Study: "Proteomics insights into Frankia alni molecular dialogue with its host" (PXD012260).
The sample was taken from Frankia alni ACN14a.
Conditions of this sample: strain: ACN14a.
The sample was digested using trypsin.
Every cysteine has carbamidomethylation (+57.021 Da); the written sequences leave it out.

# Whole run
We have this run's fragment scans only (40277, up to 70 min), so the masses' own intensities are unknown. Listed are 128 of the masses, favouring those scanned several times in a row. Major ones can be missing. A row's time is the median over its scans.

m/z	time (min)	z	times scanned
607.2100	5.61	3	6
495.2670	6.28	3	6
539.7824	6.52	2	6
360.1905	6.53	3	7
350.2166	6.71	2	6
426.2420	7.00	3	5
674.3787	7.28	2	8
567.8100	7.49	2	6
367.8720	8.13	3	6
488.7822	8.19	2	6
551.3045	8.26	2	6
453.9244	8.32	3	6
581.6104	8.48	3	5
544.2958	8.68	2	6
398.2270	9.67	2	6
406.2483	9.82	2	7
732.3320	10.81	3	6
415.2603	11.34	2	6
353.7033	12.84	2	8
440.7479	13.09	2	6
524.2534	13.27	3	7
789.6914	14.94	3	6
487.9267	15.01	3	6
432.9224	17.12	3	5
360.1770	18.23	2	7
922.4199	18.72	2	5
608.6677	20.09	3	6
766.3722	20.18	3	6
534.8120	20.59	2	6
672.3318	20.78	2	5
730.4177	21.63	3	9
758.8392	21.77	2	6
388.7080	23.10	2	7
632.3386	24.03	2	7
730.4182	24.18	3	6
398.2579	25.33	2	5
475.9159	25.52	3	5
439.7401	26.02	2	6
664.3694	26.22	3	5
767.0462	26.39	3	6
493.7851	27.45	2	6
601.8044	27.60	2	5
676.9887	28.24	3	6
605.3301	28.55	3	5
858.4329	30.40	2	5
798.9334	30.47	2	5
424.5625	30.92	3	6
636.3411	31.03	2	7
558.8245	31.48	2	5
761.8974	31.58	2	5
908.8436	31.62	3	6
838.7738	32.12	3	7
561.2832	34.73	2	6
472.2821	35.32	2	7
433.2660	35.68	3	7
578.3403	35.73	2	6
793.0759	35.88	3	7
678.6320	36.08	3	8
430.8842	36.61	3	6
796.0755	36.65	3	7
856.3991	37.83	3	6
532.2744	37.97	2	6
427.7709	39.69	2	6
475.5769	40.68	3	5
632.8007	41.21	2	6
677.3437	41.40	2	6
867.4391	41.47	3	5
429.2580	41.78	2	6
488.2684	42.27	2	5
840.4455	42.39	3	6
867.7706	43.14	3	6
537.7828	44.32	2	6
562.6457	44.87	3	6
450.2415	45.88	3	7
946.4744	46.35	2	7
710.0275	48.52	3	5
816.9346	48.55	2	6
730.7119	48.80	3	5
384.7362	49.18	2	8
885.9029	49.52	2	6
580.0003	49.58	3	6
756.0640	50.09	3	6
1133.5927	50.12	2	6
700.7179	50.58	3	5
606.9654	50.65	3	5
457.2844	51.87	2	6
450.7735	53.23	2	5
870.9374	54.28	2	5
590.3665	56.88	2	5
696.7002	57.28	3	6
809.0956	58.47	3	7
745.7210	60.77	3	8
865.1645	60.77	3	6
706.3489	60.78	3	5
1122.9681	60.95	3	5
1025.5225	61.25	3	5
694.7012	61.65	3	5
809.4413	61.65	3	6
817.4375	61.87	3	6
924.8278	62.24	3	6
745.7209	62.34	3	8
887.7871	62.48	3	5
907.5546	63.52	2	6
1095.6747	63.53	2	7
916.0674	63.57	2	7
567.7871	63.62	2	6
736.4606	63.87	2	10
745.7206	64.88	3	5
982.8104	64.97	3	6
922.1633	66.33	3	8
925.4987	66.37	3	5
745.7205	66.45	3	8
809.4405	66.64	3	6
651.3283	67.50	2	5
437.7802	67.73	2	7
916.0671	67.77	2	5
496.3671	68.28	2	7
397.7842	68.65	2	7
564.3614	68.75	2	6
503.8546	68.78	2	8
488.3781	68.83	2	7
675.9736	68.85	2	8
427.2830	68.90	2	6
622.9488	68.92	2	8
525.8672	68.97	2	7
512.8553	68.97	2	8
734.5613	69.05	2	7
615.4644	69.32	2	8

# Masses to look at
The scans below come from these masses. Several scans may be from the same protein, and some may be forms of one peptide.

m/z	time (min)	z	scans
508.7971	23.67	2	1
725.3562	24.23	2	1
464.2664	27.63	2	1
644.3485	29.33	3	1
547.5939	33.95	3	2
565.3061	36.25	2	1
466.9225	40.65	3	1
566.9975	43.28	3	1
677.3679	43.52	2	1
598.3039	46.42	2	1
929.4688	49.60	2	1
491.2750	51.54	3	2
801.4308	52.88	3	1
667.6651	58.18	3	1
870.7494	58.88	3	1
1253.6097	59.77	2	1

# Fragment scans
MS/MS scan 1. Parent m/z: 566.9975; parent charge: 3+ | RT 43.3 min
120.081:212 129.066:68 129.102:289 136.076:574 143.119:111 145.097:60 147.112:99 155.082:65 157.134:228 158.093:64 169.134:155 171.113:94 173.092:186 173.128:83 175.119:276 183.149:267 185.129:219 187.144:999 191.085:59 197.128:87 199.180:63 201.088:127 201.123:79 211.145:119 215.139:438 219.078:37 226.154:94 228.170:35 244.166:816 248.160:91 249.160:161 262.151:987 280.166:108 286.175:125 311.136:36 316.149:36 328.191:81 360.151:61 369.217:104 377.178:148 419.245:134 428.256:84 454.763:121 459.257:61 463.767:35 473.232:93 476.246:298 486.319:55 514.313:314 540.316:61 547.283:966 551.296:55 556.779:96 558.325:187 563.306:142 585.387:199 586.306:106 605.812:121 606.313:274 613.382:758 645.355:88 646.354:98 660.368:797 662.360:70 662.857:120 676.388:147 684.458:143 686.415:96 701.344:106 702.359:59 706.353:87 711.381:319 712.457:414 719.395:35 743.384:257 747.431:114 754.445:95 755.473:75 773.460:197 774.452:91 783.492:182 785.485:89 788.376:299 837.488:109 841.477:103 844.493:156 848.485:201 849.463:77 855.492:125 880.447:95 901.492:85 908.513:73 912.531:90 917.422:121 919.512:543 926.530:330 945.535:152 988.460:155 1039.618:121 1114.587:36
Assignment: VKTASAPVTAILAVDSR
ID confidence: 0.99
Marked peaks: y1-NH3 158.09; y1 175.12; b2-NH3 211.15; b2 228.17; y2 262.15; TAI internal 286.18; b7^2 328.19; y3-NH3 360.15; b8-NH3^2 369.22; y3 377.18; b9-H2O^2 419.25; b10-H2O^2 454.76; b10^2 463.77; y4 476.25; b6-H2O 540.32; y5 547.28; b6 558.33; y6 660.37; b8 754.45; y7 773.46; b9-H2O 837.49; y8 844.49; b9 855.49; b10-H2O 908.51; b10 926.53; y9 945.54; b11 1039.62
Probable co-eluting peptide: RPLFVVAESDLNDPK/3 at m/z 567.31, with y1 147.11; y2 244.17; y4 473.23; b4 514.31; b5 613.38; y6 701.34; b7 783.49; y7 788.38; b8 912.53; y8 917.42; y9 988.46; b10 1114.59

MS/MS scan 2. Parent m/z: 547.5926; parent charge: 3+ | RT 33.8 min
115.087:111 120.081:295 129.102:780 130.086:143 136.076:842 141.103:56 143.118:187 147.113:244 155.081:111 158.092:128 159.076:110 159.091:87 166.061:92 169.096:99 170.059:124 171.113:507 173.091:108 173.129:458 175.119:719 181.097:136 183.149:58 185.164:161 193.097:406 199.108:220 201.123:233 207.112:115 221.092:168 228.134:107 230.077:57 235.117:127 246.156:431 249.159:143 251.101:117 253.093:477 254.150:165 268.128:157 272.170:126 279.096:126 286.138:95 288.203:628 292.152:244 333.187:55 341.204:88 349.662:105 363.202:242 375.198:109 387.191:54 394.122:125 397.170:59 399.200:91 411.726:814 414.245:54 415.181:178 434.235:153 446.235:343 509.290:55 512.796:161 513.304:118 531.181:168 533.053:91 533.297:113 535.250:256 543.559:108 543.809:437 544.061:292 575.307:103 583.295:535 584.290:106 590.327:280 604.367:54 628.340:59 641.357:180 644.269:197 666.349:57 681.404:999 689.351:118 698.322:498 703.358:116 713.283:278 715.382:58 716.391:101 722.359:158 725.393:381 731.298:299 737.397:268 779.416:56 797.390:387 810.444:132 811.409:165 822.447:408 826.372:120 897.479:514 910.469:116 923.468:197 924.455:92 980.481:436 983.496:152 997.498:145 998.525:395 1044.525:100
Assignment: HDYDLSIVDHAEAR
ID confidence: 0.99
Marked peaks: Imm-Y 136.08; y1-NH3 158.09; y1 175.12; y2 246.16; b2 253.09; y5^2 292.15; y6^2 349.66; y3 375.20; DYD internal 394.12; y7^2 399.20; y4 446.24; b4 531.18; y5 583.30; b5 644.27; y6 698.32; b6-H2O 713.28; b6 731.30; y7 797.39; b7-H2O 826.37; y8 910.47; y9-NH3 980.48; y9 997.50
Probable co-eluting peptide: IGGEFGVTTGR/2 at m/z 547.29, with b2 171.11; b3 228.13; y3 333.19; y4 434.24; y6 590.33; y7 737.40

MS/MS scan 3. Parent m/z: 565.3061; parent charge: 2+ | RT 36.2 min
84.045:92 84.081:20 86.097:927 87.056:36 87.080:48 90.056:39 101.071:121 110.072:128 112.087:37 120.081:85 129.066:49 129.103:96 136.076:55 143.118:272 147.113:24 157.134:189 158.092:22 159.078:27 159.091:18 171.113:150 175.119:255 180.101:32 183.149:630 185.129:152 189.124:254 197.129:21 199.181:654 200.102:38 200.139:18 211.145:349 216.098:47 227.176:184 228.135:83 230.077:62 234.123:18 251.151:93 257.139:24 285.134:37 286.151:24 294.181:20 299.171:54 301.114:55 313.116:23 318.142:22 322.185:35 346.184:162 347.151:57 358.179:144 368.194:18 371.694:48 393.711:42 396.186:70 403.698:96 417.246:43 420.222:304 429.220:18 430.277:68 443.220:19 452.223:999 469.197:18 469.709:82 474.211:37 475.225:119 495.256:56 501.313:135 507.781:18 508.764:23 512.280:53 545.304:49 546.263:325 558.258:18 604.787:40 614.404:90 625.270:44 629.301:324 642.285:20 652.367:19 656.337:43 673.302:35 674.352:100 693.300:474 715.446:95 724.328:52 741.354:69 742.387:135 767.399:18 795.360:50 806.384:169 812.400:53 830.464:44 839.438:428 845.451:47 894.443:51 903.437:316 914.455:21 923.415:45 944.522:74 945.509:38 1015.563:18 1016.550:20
Assignment: LLPLM(ox)AEGNR
ID confidence: 0.99
Marked peaks: Imm-E-H2O 84.05; Imm-L/I 86.10; Imm-N 87.06; Imm-R-NH3 112.09; y1-NH3 158.09; y1 175.12; LP-CO internal 183.15; a2 199.18; LP internal 211.15; b2 227.18; EGN internal 301.11; y3 346.18; y6^2 347.15; PLM(ox) internal 358.18; y7-CH4SO^2 371.69; y7^2 403.70; y8-CH4SO^2 420.22; PLM(ox)A internal 429.22; y8-H2O^2 443.22; y8^2 452.22; y4 475.23; y9^2 508.76; y5 546.26; PLM(ox)AE internal 558.26; y6-CH4SO 629.30; y6 693.30; y7-CH4SO 742.39; y7 806.38; y8-CH4SO 839.44; y8 903.44
Probable co-eluting peptide: GLGANVDNAQVA/2 at m/z 564.79, with y1 90.06; b2 171.11; y2 189.12; b3 228.14; b4 299.17; b6 512.28; b8 741.35

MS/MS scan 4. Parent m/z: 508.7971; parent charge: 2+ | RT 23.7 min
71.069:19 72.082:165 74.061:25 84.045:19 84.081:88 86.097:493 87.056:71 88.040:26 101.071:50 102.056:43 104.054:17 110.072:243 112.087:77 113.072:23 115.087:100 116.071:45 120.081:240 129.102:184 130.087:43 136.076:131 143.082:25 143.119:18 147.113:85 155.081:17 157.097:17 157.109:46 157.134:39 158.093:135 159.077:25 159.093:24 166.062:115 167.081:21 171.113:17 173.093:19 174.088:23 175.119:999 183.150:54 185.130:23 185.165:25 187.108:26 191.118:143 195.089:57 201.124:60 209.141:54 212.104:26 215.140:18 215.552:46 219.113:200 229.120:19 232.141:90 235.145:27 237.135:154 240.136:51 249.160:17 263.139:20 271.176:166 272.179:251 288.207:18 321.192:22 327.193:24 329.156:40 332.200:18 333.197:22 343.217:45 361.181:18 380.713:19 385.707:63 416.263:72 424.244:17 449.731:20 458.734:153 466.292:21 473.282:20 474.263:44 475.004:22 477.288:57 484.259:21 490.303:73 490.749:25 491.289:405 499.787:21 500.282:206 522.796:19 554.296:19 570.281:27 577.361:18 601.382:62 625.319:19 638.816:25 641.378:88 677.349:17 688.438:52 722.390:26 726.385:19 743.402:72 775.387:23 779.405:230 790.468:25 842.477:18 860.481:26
Assignment: RGDSITLVR
ID confidence: 0.90
Marked peaks: Imm-V 72.08; Imm-T 74.06; Imm-L/I 86.10; Imm-D 88.04; Imm-R-NH3 112.09; y1-H2O 157.11; y1-NH3 158.09; y1 175.12; b3 329.16; parent-H2O^2 499.79; parent-NH3^2 500.28; y6 688.44; b7-NH3 726.39; b7 743.40; b8 842.48; y8 860.48

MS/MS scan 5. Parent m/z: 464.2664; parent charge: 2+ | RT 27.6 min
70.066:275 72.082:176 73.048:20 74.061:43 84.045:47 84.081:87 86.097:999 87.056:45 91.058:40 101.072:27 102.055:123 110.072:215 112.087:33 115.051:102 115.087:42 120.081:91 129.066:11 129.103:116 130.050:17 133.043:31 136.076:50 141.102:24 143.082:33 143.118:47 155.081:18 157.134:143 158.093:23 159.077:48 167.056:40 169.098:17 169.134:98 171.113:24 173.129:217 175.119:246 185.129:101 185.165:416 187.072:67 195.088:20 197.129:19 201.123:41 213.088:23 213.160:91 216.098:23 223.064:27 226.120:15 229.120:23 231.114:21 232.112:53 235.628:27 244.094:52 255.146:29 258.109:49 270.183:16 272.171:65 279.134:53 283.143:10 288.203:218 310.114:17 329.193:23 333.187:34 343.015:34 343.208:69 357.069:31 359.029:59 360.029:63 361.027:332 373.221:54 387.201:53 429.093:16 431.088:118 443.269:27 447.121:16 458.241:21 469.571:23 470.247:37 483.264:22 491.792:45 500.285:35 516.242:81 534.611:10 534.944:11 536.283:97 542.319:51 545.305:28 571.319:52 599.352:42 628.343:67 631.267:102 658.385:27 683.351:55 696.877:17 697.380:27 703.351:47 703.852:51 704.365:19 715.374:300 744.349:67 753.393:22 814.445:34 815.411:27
Assignment: IVGSAPDLR
ID confidence: 0.99
Marked peaks: Imm-P 70.07; Imm-V 72.08; Imm-L/I 86.10; Imm-R-NH3 112.09; y1-NH3 158.09; y1 175.12; a2 185.17; b2 213.16; GSA internal 216.10; b3 270.18; y2 288.20; y4 500.29; y5 571.32; y7 715.37; y8 814.45
Probable co-eluting peptide: LAIDEPDR/2 at m/z 464.74, with b2 185.13; y3 387.20; y4 516.24; y5 631.27; y6 744.35

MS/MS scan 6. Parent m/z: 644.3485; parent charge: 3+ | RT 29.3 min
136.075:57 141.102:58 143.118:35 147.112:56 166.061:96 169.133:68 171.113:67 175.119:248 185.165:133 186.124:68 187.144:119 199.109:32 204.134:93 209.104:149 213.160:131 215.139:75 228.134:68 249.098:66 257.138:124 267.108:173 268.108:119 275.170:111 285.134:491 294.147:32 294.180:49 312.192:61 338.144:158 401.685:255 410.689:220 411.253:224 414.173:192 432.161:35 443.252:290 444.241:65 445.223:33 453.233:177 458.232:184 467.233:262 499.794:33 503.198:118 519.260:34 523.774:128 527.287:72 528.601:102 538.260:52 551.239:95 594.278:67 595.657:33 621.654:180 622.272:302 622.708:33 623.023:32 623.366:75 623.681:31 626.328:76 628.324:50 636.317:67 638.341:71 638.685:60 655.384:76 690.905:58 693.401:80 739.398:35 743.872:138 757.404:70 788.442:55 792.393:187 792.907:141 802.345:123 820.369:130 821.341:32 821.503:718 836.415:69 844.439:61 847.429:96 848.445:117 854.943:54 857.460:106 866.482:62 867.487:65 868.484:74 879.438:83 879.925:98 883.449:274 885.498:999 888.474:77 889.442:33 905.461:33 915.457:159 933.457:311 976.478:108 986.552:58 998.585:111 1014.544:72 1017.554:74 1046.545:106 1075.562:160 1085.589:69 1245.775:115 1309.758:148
Assignment: FHEHAPTLLPIRPQM(ox)K
ID confidence: 0.99
Marked peaks: y1 147.11; PT-CO internal 171.11; TL-CO internal 187.14; PT internal 199.11; HA internal 209.10; TL internal 215.14; HE-H2O internal 249.10; a2 257.14; HE internal 267.11; b2 285.13; y2 294.15; PTL-H2O internal 294.18; PTL internal 312.19; EHA internal 338.14; b7-H2O^2 401.69; b7^2 410.69; y7-CH4SO^2 411.25; b3 414.17; y7^2 443.25; b8-H2O^2 458.23; b8^2 467.23; y8^2 499.79; y4 519.26; b9^2 523.77; b4 551.24; a5 594.28; b5 622.27; parent-H2O^3 638.34; y11^2 655.38; y12^2 690.91; y6 788.44; b7 820.37; y7-CH4SO 821.50; y7 885.50; a8 905.46; b8-H2O 915.46; b8 933.46; y8 998.59; b9 1046.55; y11-CH4SO 1245.78; y11 1309.76

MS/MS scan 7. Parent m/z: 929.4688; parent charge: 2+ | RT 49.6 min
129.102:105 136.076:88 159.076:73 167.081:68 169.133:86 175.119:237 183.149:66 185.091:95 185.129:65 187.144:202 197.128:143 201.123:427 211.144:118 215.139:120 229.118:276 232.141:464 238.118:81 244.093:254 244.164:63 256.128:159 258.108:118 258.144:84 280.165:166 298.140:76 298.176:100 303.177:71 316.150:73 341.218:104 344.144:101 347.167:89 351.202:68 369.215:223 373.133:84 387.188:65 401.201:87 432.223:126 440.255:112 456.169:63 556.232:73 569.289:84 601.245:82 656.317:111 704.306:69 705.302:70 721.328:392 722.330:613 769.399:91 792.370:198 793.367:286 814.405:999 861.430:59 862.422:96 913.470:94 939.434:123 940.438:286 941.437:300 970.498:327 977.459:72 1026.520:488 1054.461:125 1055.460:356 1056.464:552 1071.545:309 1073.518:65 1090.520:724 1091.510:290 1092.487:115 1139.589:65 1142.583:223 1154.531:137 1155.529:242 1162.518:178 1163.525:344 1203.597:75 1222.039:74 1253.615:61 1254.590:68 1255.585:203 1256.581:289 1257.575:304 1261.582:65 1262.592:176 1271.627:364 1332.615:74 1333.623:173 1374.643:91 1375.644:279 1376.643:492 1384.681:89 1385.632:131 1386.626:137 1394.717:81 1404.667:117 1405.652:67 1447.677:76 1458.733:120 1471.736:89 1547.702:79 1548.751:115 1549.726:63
Assignment: SAVESIEATGVPGLDEAGR
ID confidence: 0.99
Marked peaks: b2 159.08; y1 175.12; y2 232.14; EAG internal 258.11; b3 258.14; VES-H2O internal 298.14; y3 303.18; VES internal 316.15; DEAG internal 373.13; b4 387.19; SIEA internal 401.20; y4 432.22; b6-H2O 569.29; y16-NH3^2 792.37; y8 814.41; y9 913.47; y10 970.50; b11-H2O 1026.52; y11 1071.55; y12 1142.58; y13-H2O 1253.62; y13-NH3 1254.59; y13 1271.63; y15 1471.74

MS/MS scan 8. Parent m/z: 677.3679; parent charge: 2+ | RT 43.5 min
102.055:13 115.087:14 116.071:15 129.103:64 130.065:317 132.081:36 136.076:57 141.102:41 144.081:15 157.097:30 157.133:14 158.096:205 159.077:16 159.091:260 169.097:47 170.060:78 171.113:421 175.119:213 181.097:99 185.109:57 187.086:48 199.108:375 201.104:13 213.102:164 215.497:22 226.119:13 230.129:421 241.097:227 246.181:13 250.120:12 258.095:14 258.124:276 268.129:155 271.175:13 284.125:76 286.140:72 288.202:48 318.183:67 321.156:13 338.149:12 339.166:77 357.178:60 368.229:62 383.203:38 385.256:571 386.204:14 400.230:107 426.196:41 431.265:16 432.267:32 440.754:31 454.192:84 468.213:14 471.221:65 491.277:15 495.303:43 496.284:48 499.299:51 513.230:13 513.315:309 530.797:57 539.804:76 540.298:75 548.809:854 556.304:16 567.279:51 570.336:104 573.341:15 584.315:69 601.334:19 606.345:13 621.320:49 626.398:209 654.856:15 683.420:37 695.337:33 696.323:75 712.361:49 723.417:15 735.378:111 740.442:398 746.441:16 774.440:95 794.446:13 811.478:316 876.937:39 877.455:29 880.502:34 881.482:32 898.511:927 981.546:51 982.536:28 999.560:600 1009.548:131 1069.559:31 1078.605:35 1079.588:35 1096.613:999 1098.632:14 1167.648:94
Assignment: WAPTSANLQPLR
ID confidence: 0.99
Marked peaks: AP-CO internal 141.10; SA internal 159.08; Imm-W 159.09; AP internal 169.10; PT-CO internal 171.11; y1 175.12; PT-H2O internal 181.10; PT internal 199.11; QP internal 226.12; a2 230.13; b2 258.12; PTS-H2O internal 268.13; y2-NH3 271.18; PTS internal 286.14; y2 288.20; APTS internal 357.18; y3-NH3 368.23; y3 385.26; SANL internal 386.20; y8-H2O^2 440.75; PTSAN internal 471.22; y9-H2O^2 491.28; y4-H2O 495.30; y4-NH3 496.28; y4 513.32; y10-H2O^2 539.80; y10-NH3^2 540.30; y10^2 548.81; y5 626.40; y6-NH3 723.42; y6 740.44; y7-NH3 794.45; y7 811.48; y8-H2O 880.50; y8-NH3 881.48; y8 898.51; y9-H2O 981.55; y9-NH3 982.54; y9 999.56; y10-H2O 1078.61; y10-NH3 1079.59; y10 1096.61; y11 1167.65

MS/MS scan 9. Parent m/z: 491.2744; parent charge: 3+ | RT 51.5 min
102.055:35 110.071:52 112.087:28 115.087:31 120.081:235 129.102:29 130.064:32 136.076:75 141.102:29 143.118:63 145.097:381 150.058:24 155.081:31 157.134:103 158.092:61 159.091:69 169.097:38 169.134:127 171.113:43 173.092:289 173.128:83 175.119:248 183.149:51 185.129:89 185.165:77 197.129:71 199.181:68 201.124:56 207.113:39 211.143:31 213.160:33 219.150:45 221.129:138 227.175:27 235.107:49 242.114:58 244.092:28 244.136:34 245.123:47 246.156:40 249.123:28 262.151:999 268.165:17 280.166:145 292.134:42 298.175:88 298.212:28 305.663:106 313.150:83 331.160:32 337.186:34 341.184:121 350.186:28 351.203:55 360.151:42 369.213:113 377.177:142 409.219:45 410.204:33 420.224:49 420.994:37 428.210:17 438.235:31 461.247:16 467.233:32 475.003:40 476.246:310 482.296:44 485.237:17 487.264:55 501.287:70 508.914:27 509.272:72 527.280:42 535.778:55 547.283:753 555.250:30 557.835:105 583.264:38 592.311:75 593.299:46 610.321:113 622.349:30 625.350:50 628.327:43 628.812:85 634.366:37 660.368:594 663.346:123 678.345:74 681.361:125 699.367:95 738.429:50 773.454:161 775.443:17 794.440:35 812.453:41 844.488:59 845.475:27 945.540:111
Relative to scan 1, this peptide measures about 227.17 Da lighter. The peaks in common include scan 1's y2, y3, y4, y5, y6, y7, y8 and y9. Shifted by that mass: that scan's b6 to 331.16 (b4 here), b8 to 527.28 (b6 here), b9 to 628.33 (b7 here), b10 to 699.37 (b8 here), b11 to 812.45 (b9 here).
Assignment: TASAPVTAILAVDSR
ID confidence: 0.99
Marked peaks: Imm-R-NH3 112.09; AP-CO internal 141.10; AV-CO internal 143.12; a2 145.10; b2-H2O 155.08; AI-CO internal 157.13; y1-NH3 158.09; AP internal 169.10; PV-CO internal 169.13; AV internal 171.11; b2 173.09; VT-CO internal 173.13; y1 175.12; AI internal 185.13; PV internal 197.13; IL-CO internal 199.18; VT internal 201.12; IL internal 227.18; b3-H2O 242.11; y2-NH3 245.12; y2 262.15; APV internal 268.17; PVT-H2O internal 280.17; PVT internal 298.18; AIL internal 298.21; b4-H2O 313.15; b4 331.16; y3-NH3 360.15; APVT internal 369.21; y3 377.18; b5-H2O 410.20; b5 428.21; y4 476.25; PVTAI internal 482.30; b6-H2O 509.27; b6 527.28; y5 547.28; b7-H2O 610.32; b7 628.33; y6 660.37; b8-H2O 681.36; b8 699.37; y7 773.45; b9-H2O 794.44; b9 812.45; y8 844.49; y9 945.54

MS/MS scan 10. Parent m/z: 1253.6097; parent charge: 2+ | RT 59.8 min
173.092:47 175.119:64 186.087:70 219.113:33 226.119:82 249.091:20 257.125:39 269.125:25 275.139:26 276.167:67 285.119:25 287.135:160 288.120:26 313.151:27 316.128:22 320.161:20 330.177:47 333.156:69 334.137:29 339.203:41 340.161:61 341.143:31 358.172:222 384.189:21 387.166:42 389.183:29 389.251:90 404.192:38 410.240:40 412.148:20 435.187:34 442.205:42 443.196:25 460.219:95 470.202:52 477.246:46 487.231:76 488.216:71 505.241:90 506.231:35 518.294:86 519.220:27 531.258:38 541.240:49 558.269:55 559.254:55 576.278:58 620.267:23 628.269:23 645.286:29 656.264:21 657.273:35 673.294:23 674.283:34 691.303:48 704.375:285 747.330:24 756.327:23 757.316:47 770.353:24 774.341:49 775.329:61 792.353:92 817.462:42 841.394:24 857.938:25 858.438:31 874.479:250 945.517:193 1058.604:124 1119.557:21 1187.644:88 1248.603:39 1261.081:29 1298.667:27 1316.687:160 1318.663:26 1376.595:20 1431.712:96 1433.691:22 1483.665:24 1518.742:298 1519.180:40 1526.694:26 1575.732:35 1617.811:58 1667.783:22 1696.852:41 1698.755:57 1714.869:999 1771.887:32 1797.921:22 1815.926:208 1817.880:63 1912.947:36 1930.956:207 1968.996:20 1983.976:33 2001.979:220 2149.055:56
Assignment: TANAFADTPVSDEELAGIWELTR
ID confidence: 0.99
Marked peaks: b2 173.09; y1 175.12; AN internal 186.09; AF internal 219.11; ANA internal 257.13; b3-H2O 269.13; y2 276.17; b3 287.14; ADT internal 288.12; WE internal 316.13; a4 330.18; NAF internal 333.16; b4-H2O 340.16; b4-NH3 341.14; b4 358.17; y3 389.25; ANAF internal 404.19; FADT internal 435.19; a5 477.25; b5-H2O 487.23; b5-NH3 488.22; b5 505.24; y4 518.29; b6-H2O 558.27; b6-NH3 559.25; b6 576.28; PVSDEE internal 657.27; b7-H2O 673.29; b7-NH3 674.28; b7 691.30; y5 704.38; b8-H2O 774.34; b8-NH3 775.33; b8 792.35; y6 817.46; y15^2 857.94; y15^2 iso1 858.44; y7 874.48; y8 945.52; y9 1058.60; y10 1187.64; y11-H2O 1298.67; y11 1316.69; y12 1431.71; y13 1518.74; y14 1617.81; y15-H2O 1696.85; y15 1714.87; y16 1815.93; y17-H2O 1912.95; y17 1930.96; y18-H2O 1983.98; y18 2001.98; y19 2149.06

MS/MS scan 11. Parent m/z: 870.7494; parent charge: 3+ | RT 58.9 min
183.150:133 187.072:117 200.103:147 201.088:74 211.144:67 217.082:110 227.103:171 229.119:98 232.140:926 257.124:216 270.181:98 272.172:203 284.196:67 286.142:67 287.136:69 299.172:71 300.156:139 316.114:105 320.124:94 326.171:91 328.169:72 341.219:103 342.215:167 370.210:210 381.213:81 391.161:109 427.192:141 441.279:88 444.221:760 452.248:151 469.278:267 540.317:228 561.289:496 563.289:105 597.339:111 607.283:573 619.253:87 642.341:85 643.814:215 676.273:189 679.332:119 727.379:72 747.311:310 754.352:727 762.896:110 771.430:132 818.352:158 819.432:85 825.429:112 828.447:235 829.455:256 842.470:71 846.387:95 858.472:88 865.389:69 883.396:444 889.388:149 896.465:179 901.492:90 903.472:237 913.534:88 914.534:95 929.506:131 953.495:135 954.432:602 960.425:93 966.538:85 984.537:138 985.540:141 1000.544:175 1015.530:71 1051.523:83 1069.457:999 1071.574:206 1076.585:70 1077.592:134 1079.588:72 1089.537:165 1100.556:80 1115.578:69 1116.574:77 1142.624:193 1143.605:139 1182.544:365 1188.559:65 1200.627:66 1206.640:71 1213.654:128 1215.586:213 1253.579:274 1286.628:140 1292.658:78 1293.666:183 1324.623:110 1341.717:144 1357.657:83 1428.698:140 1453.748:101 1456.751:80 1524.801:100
Assignment: AQGLVAGPMAGFDAAAIDAEFYPDGR
ID confidence: 0.99
Marked peaks: DA internal 187.07; b2 200.10; AE internal 201.09; ID internal 229.12; y2 232.14; b3 257.12; GLV internal 270.18; LVA internal 284.20; QGL internal 299.17; AID internal 300.16; DAE internal 316.11; GFD internal 320.12; GLVA internal 341.22; a4 342.22; b4 370.21; AGFD internal 391.16; y4-NH3 427.19; y4 444.22; b5-NH3 452.25; b5 469.28; b6 540.32; b7 597.34; y5 607.28; PMAGFD internal 619.25; y6 754.35; b9 825.43; y7-H2O 865.39; y7 883.40; b10 896.47; b11 953.50; y8 954.43; y9 1069.46; b12 1100.56; y10 1182.54; b13 1215.59; y11 1253.58; b14 1286.63; y12 1324.62; b15 1357.66; b16 1428.70

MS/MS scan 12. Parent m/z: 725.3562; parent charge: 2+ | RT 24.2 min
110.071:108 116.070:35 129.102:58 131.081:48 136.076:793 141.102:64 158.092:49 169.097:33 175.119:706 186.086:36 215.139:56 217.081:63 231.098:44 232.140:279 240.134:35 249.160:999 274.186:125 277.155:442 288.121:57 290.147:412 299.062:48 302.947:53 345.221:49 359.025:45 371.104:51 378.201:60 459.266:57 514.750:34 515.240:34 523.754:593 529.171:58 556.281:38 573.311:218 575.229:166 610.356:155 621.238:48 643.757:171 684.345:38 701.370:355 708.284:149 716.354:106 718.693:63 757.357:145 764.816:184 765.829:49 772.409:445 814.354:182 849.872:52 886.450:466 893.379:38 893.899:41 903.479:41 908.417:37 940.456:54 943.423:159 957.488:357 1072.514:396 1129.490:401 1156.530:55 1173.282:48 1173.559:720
Assignment: YLTDANAQNNAVR
ID confidence: 0.99
Marked peaks: Imm-Y 136.08; y1-NH3 158.09; y1 175.12; AN internal 186.09; LT internal 215.14; TD internal 217.08; a2 249.16; y2 274.19; b2 277.16; TDA internal 288.12; y3 345.22; b3 378.20; y4 459.27; y5-NH3 556.28; y5 573.31; y6-NH3 684.35; y6 701.37; parent-H2O^2 716.35; y7 772.41; y8 886.45; y9-NH3 940.46; y9 957.49; y10 1072.51; y11-NH3 1156.53; y11 1173.56

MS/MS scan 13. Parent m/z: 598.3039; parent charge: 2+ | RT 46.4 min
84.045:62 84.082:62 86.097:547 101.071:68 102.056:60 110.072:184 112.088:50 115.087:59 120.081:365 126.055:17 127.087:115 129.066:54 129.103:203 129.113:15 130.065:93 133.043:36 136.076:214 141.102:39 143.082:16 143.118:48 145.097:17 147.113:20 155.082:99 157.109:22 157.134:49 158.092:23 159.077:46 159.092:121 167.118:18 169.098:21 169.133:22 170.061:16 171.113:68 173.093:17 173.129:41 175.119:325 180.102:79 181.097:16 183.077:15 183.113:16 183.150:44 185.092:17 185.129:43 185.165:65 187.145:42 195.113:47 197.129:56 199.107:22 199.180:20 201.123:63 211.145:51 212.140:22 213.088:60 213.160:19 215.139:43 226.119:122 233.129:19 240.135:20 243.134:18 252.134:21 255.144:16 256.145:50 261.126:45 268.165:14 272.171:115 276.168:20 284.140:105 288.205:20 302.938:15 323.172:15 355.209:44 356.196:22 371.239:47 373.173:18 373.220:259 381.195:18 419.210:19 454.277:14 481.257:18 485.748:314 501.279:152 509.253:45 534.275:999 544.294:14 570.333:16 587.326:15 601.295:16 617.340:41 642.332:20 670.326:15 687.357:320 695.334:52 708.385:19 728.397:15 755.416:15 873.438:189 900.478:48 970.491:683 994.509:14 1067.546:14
Assignment: AGPPWWQPTR
ID confidence: 0.99
Marked peaks: Imm-Q-NH3 84.05; a2 101.07; Imm-R-NH3 112.09; GP-CO internal 127.09; b2 129.07; Imm-R 129.11; GP internal 155.08; y1-H2O 157.11; y1-NH3 158.09; Imm-W 159.09; PP-CO internal 167.12; PT-CO internal 171.11; y1 175.12; PT-H2O internal 181.10; PP internal 195.11; PT internal 199.11; b3 226.12; GPP internal 252.13; PW-CO internal 256.15; y2 276.17; PW internal 284.14; b4 323.17; y3-H2O 355.21; y3-NH3 356.20; y3 373.22; PPW internal 381.20; a5 481.26; y7^2 485.75; y4 501.28; b5 509.25; y8^2 534.28; y5-NH3 670.33; y5 687.36; b6 695.33; y6 873.44; y7 970.49; y8 1067.55

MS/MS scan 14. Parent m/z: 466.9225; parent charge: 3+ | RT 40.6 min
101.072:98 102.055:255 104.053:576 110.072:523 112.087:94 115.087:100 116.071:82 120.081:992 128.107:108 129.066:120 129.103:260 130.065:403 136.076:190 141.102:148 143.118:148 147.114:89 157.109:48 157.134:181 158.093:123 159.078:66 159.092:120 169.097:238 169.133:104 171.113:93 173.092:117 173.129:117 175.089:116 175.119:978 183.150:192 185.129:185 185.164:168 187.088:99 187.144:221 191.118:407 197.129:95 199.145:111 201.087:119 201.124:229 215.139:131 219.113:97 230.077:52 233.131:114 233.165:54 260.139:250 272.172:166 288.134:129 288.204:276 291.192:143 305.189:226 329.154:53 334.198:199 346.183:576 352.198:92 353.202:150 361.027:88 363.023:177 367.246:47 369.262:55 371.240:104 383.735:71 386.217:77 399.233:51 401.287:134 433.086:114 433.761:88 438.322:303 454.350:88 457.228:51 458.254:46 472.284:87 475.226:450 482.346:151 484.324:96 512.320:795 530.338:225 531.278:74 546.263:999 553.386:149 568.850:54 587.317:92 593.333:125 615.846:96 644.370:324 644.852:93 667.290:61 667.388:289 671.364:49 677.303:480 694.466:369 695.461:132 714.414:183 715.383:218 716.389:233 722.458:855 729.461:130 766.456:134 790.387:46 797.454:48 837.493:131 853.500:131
Compared with scan 3, this peptide measures about 269.15 Da heavier. Shared peaks include scan 3's y1, y3, y4 and y5.
Assignment: ERLLPLMAEGNR
ID confidence: 0.98
Marked peaks: a1 102.06; Imm-M 104.05; Imm-R-NH3 112.09; y1-H2O 157.11; y1-NH3 158.09; y1 175.12; b3-H2O^2 191.12; b5^2 305.19; y3-NH3 329.15; y3 346.18; a3 371.24; b3 399.23; y4 475.23; a4 484.32; b4 512.32; y5 546.26; y6 677.30; a6 694.47; b6 722.46; y7 790.39; b7 853.50

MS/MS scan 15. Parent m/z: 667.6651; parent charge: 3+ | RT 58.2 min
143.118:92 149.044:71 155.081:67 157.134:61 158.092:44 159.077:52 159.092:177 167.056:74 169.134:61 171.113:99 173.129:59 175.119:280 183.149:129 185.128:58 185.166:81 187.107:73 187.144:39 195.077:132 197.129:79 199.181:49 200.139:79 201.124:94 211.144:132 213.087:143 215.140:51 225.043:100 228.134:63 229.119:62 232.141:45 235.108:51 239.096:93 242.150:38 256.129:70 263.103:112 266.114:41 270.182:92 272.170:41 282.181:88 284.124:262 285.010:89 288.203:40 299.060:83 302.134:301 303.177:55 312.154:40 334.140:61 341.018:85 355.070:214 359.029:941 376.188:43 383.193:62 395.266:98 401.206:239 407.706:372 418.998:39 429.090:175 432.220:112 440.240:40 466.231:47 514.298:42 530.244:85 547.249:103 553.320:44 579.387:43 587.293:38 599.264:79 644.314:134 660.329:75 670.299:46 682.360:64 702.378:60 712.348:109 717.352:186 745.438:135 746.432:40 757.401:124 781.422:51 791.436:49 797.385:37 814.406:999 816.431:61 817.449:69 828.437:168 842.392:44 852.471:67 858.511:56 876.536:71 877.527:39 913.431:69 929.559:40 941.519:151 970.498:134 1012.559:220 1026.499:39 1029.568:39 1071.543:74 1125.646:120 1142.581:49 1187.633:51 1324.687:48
Compared with scan 7, this peptide measures about 143.05 Da heavier. Shared peaks include scan 7's y1, y2, y3, y4, y8, y10, y11 and y12. Moved by the same mass: scan 7's b2 to 302.13 (b3 here), b4 to 530.24 (b5 here).
Assignment: (ac)-TSAVESIEATGVPGLDEAGR
ID confidence: 0.99
Marked peaks: y1-NH3 158.09; y1 175.12; b2-H2O 213.09; y2 232.14; b3-H2O 284.12; b3 302.13; y3 303.18; b4-H2O 383.19; b4 401.21; y8^2 407.71; y4 432.22; b5 530.24; y5 547.25; b6-H2O 599.26; y6 660.33; b7-H2O 712.35; y7 717.35; y8-NH3 797.39; y8 814.41; y10 970.50; y11 1071.54; y12 1142.58
Probable co-eluting peptide: LPIALALGWPER/2 at m/z 668.39, with b2 211.14; b4 395.27; b6 579.39; y4 587.29; y5 644.31; y6 757.40; y7 828.44; y8 941.52; y9 1012.56; y10 1125.65

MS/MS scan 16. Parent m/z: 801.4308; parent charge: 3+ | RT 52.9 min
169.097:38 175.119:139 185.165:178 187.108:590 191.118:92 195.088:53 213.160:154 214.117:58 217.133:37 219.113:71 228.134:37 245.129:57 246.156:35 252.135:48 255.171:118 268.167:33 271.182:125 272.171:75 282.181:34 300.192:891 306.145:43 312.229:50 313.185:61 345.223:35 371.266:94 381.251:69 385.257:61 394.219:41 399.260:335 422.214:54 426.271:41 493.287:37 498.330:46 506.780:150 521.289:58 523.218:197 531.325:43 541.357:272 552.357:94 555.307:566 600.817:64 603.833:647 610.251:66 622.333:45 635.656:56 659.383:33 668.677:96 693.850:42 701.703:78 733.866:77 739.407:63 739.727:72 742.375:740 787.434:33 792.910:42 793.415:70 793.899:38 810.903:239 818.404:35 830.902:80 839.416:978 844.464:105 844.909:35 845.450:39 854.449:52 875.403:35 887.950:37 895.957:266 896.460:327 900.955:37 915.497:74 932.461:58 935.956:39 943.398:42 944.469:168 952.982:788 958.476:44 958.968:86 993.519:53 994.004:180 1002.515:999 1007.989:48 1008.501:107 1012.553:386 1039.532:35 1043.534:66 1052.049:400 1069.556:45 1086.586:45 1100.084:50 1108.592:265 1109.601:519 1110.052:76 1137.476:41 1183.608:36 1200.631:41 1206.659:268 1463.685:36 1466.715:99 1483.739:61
Assignment: SVLVVNIGHPGENPWFDRLPR
ID confidence: 0.99
Marked peaks: b2-H2O 169.10; y1 175.12; VL-CO internal 185.17; b2 187.11; GH internal 195.09; VL internal 213.16; VN internal 214.12; NI internal 228.13; y4^2 271.18; y2 272.17; b3-H2O 282.18; b3 300.19; VLV internal 312.23; VVN internal 313.19; a4 371.27; b4-H2O 381.25; y3 385.26; b4 399.26; NIGH internal 422.21; LVVN internal 426.27; b5 498.33; y4 541.36; y9^2 600.82; y11^2 693.85; y18^3 701.70; y12-NH3^2 733.87; y12^2 742.38; y13^2 810.90; y14-NH3^2 830.90; y14^2 839.42; y15^2 895.96; y15^2 iso1 896.46; y16-NH3^2 944.47; y16^2 952.98; y17-NH3^2 994.00; y17^2 1002.52; y18-NH3^2 1043.53; y18^2 1052.05; y8-NH3 1069.56; y8 1086.59; y19-NH3^2 1100.08; y19^2 1108.59; y9-NH3 1183.61; y9 1200.63; y12-NH3 1466.72; y12 1483.74

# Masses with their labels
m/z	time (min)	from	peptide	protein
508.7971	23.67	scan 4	RGDSITLVR	ABC peptide transporter membrane component (Q0RGA8)
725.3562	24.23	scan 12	YLTDANAQNNAVR	ABC peptide transporter membrane component (Q0RGA8)
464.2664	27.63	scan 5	IVGSAPDLR	Serine-threonine protein kinase (Q0RB20)
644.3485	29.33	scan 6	FHEHAPTLLPIRPQM(ox)K	NADH dehydrogenase/NAD(P)H nitroreductase (Q0REK4)
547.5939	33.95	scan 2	HDYDLSIVDHAEAR	ABC peptide transporter membrane component (Q0RGA8)
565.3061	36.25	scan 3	LLPLM(ox)AEGNR	NADH dehydrogenase/NAD(P)H nitroreductase (Q0REK4)
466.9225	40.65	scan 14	ERLLPLMAEGNR	NADH dehydrogenase/NAD(P)H nitroreductase (Q0REK4)
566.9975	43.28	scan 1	VKTASAPVTAILAVDSR	NADH dehydrogenase/NAD(P)H nitroreductase (Q0REK4)
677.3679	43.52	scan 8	WAPTSANLQPLR	NADH dehydrogenase/NAD(P)H nitroreductase (Q0REK4)
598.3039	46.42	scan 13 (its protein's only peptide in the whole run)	AGPPWWQPTR	Uncharacterized protein (Q0RSX6) (rests on one peptide)
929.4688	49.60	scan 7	SAVESIEATGVPGLDEAGR	NADH dehydrogenase/NAD(P)H nitroreductase (Q0REK4)
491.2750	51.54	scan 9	TASAPVTAILAVDSR	NADH dehydrogenase/NAD(P)H nitroreductase (Q0REK4)
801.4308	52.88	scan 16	SVLVVNIGHPGENPWFDRLPR	NADH dehydrogenase/NAD(P)H nitroreductase (Q0REK4)
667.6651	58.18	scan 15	(ac)-TSAVESIEATGVPGLDEAGR	NADH dehydrogenase/NAD(P)H nitroreductase (Q0REK4)
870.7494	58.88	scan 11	AQGLVAGPMAGFDAAAIDAEFYPDGR	NADH dehydrogenase/NAD(P)H nitroreductase (Q0REK4)
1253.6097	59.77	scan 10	TANAFADTPVSDEELAGIWELTR	NADH dehydrogenase/NAD(P)H nitroreductase (Q0REK4)

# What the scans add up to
- Scans 1, 3, 6, 7, 8, 9, 10, 11, 14, 15 and 16: 11 peptides of NADH dehydrogenase/NAD(P)H nitroreductase (FRAAL5471, Q0REK4). These scans cover residues 2-21, 30-64, 75-119, 150-175 and 178-198 of its 208 residues.
- Scans 2, 4 and 12: 3 peptides of ABC peptide transporter membrane component (FRAAL4839, Q0RGA8). These scans cover residues 206-214, 232-244 and 403-416 of its 506 residues.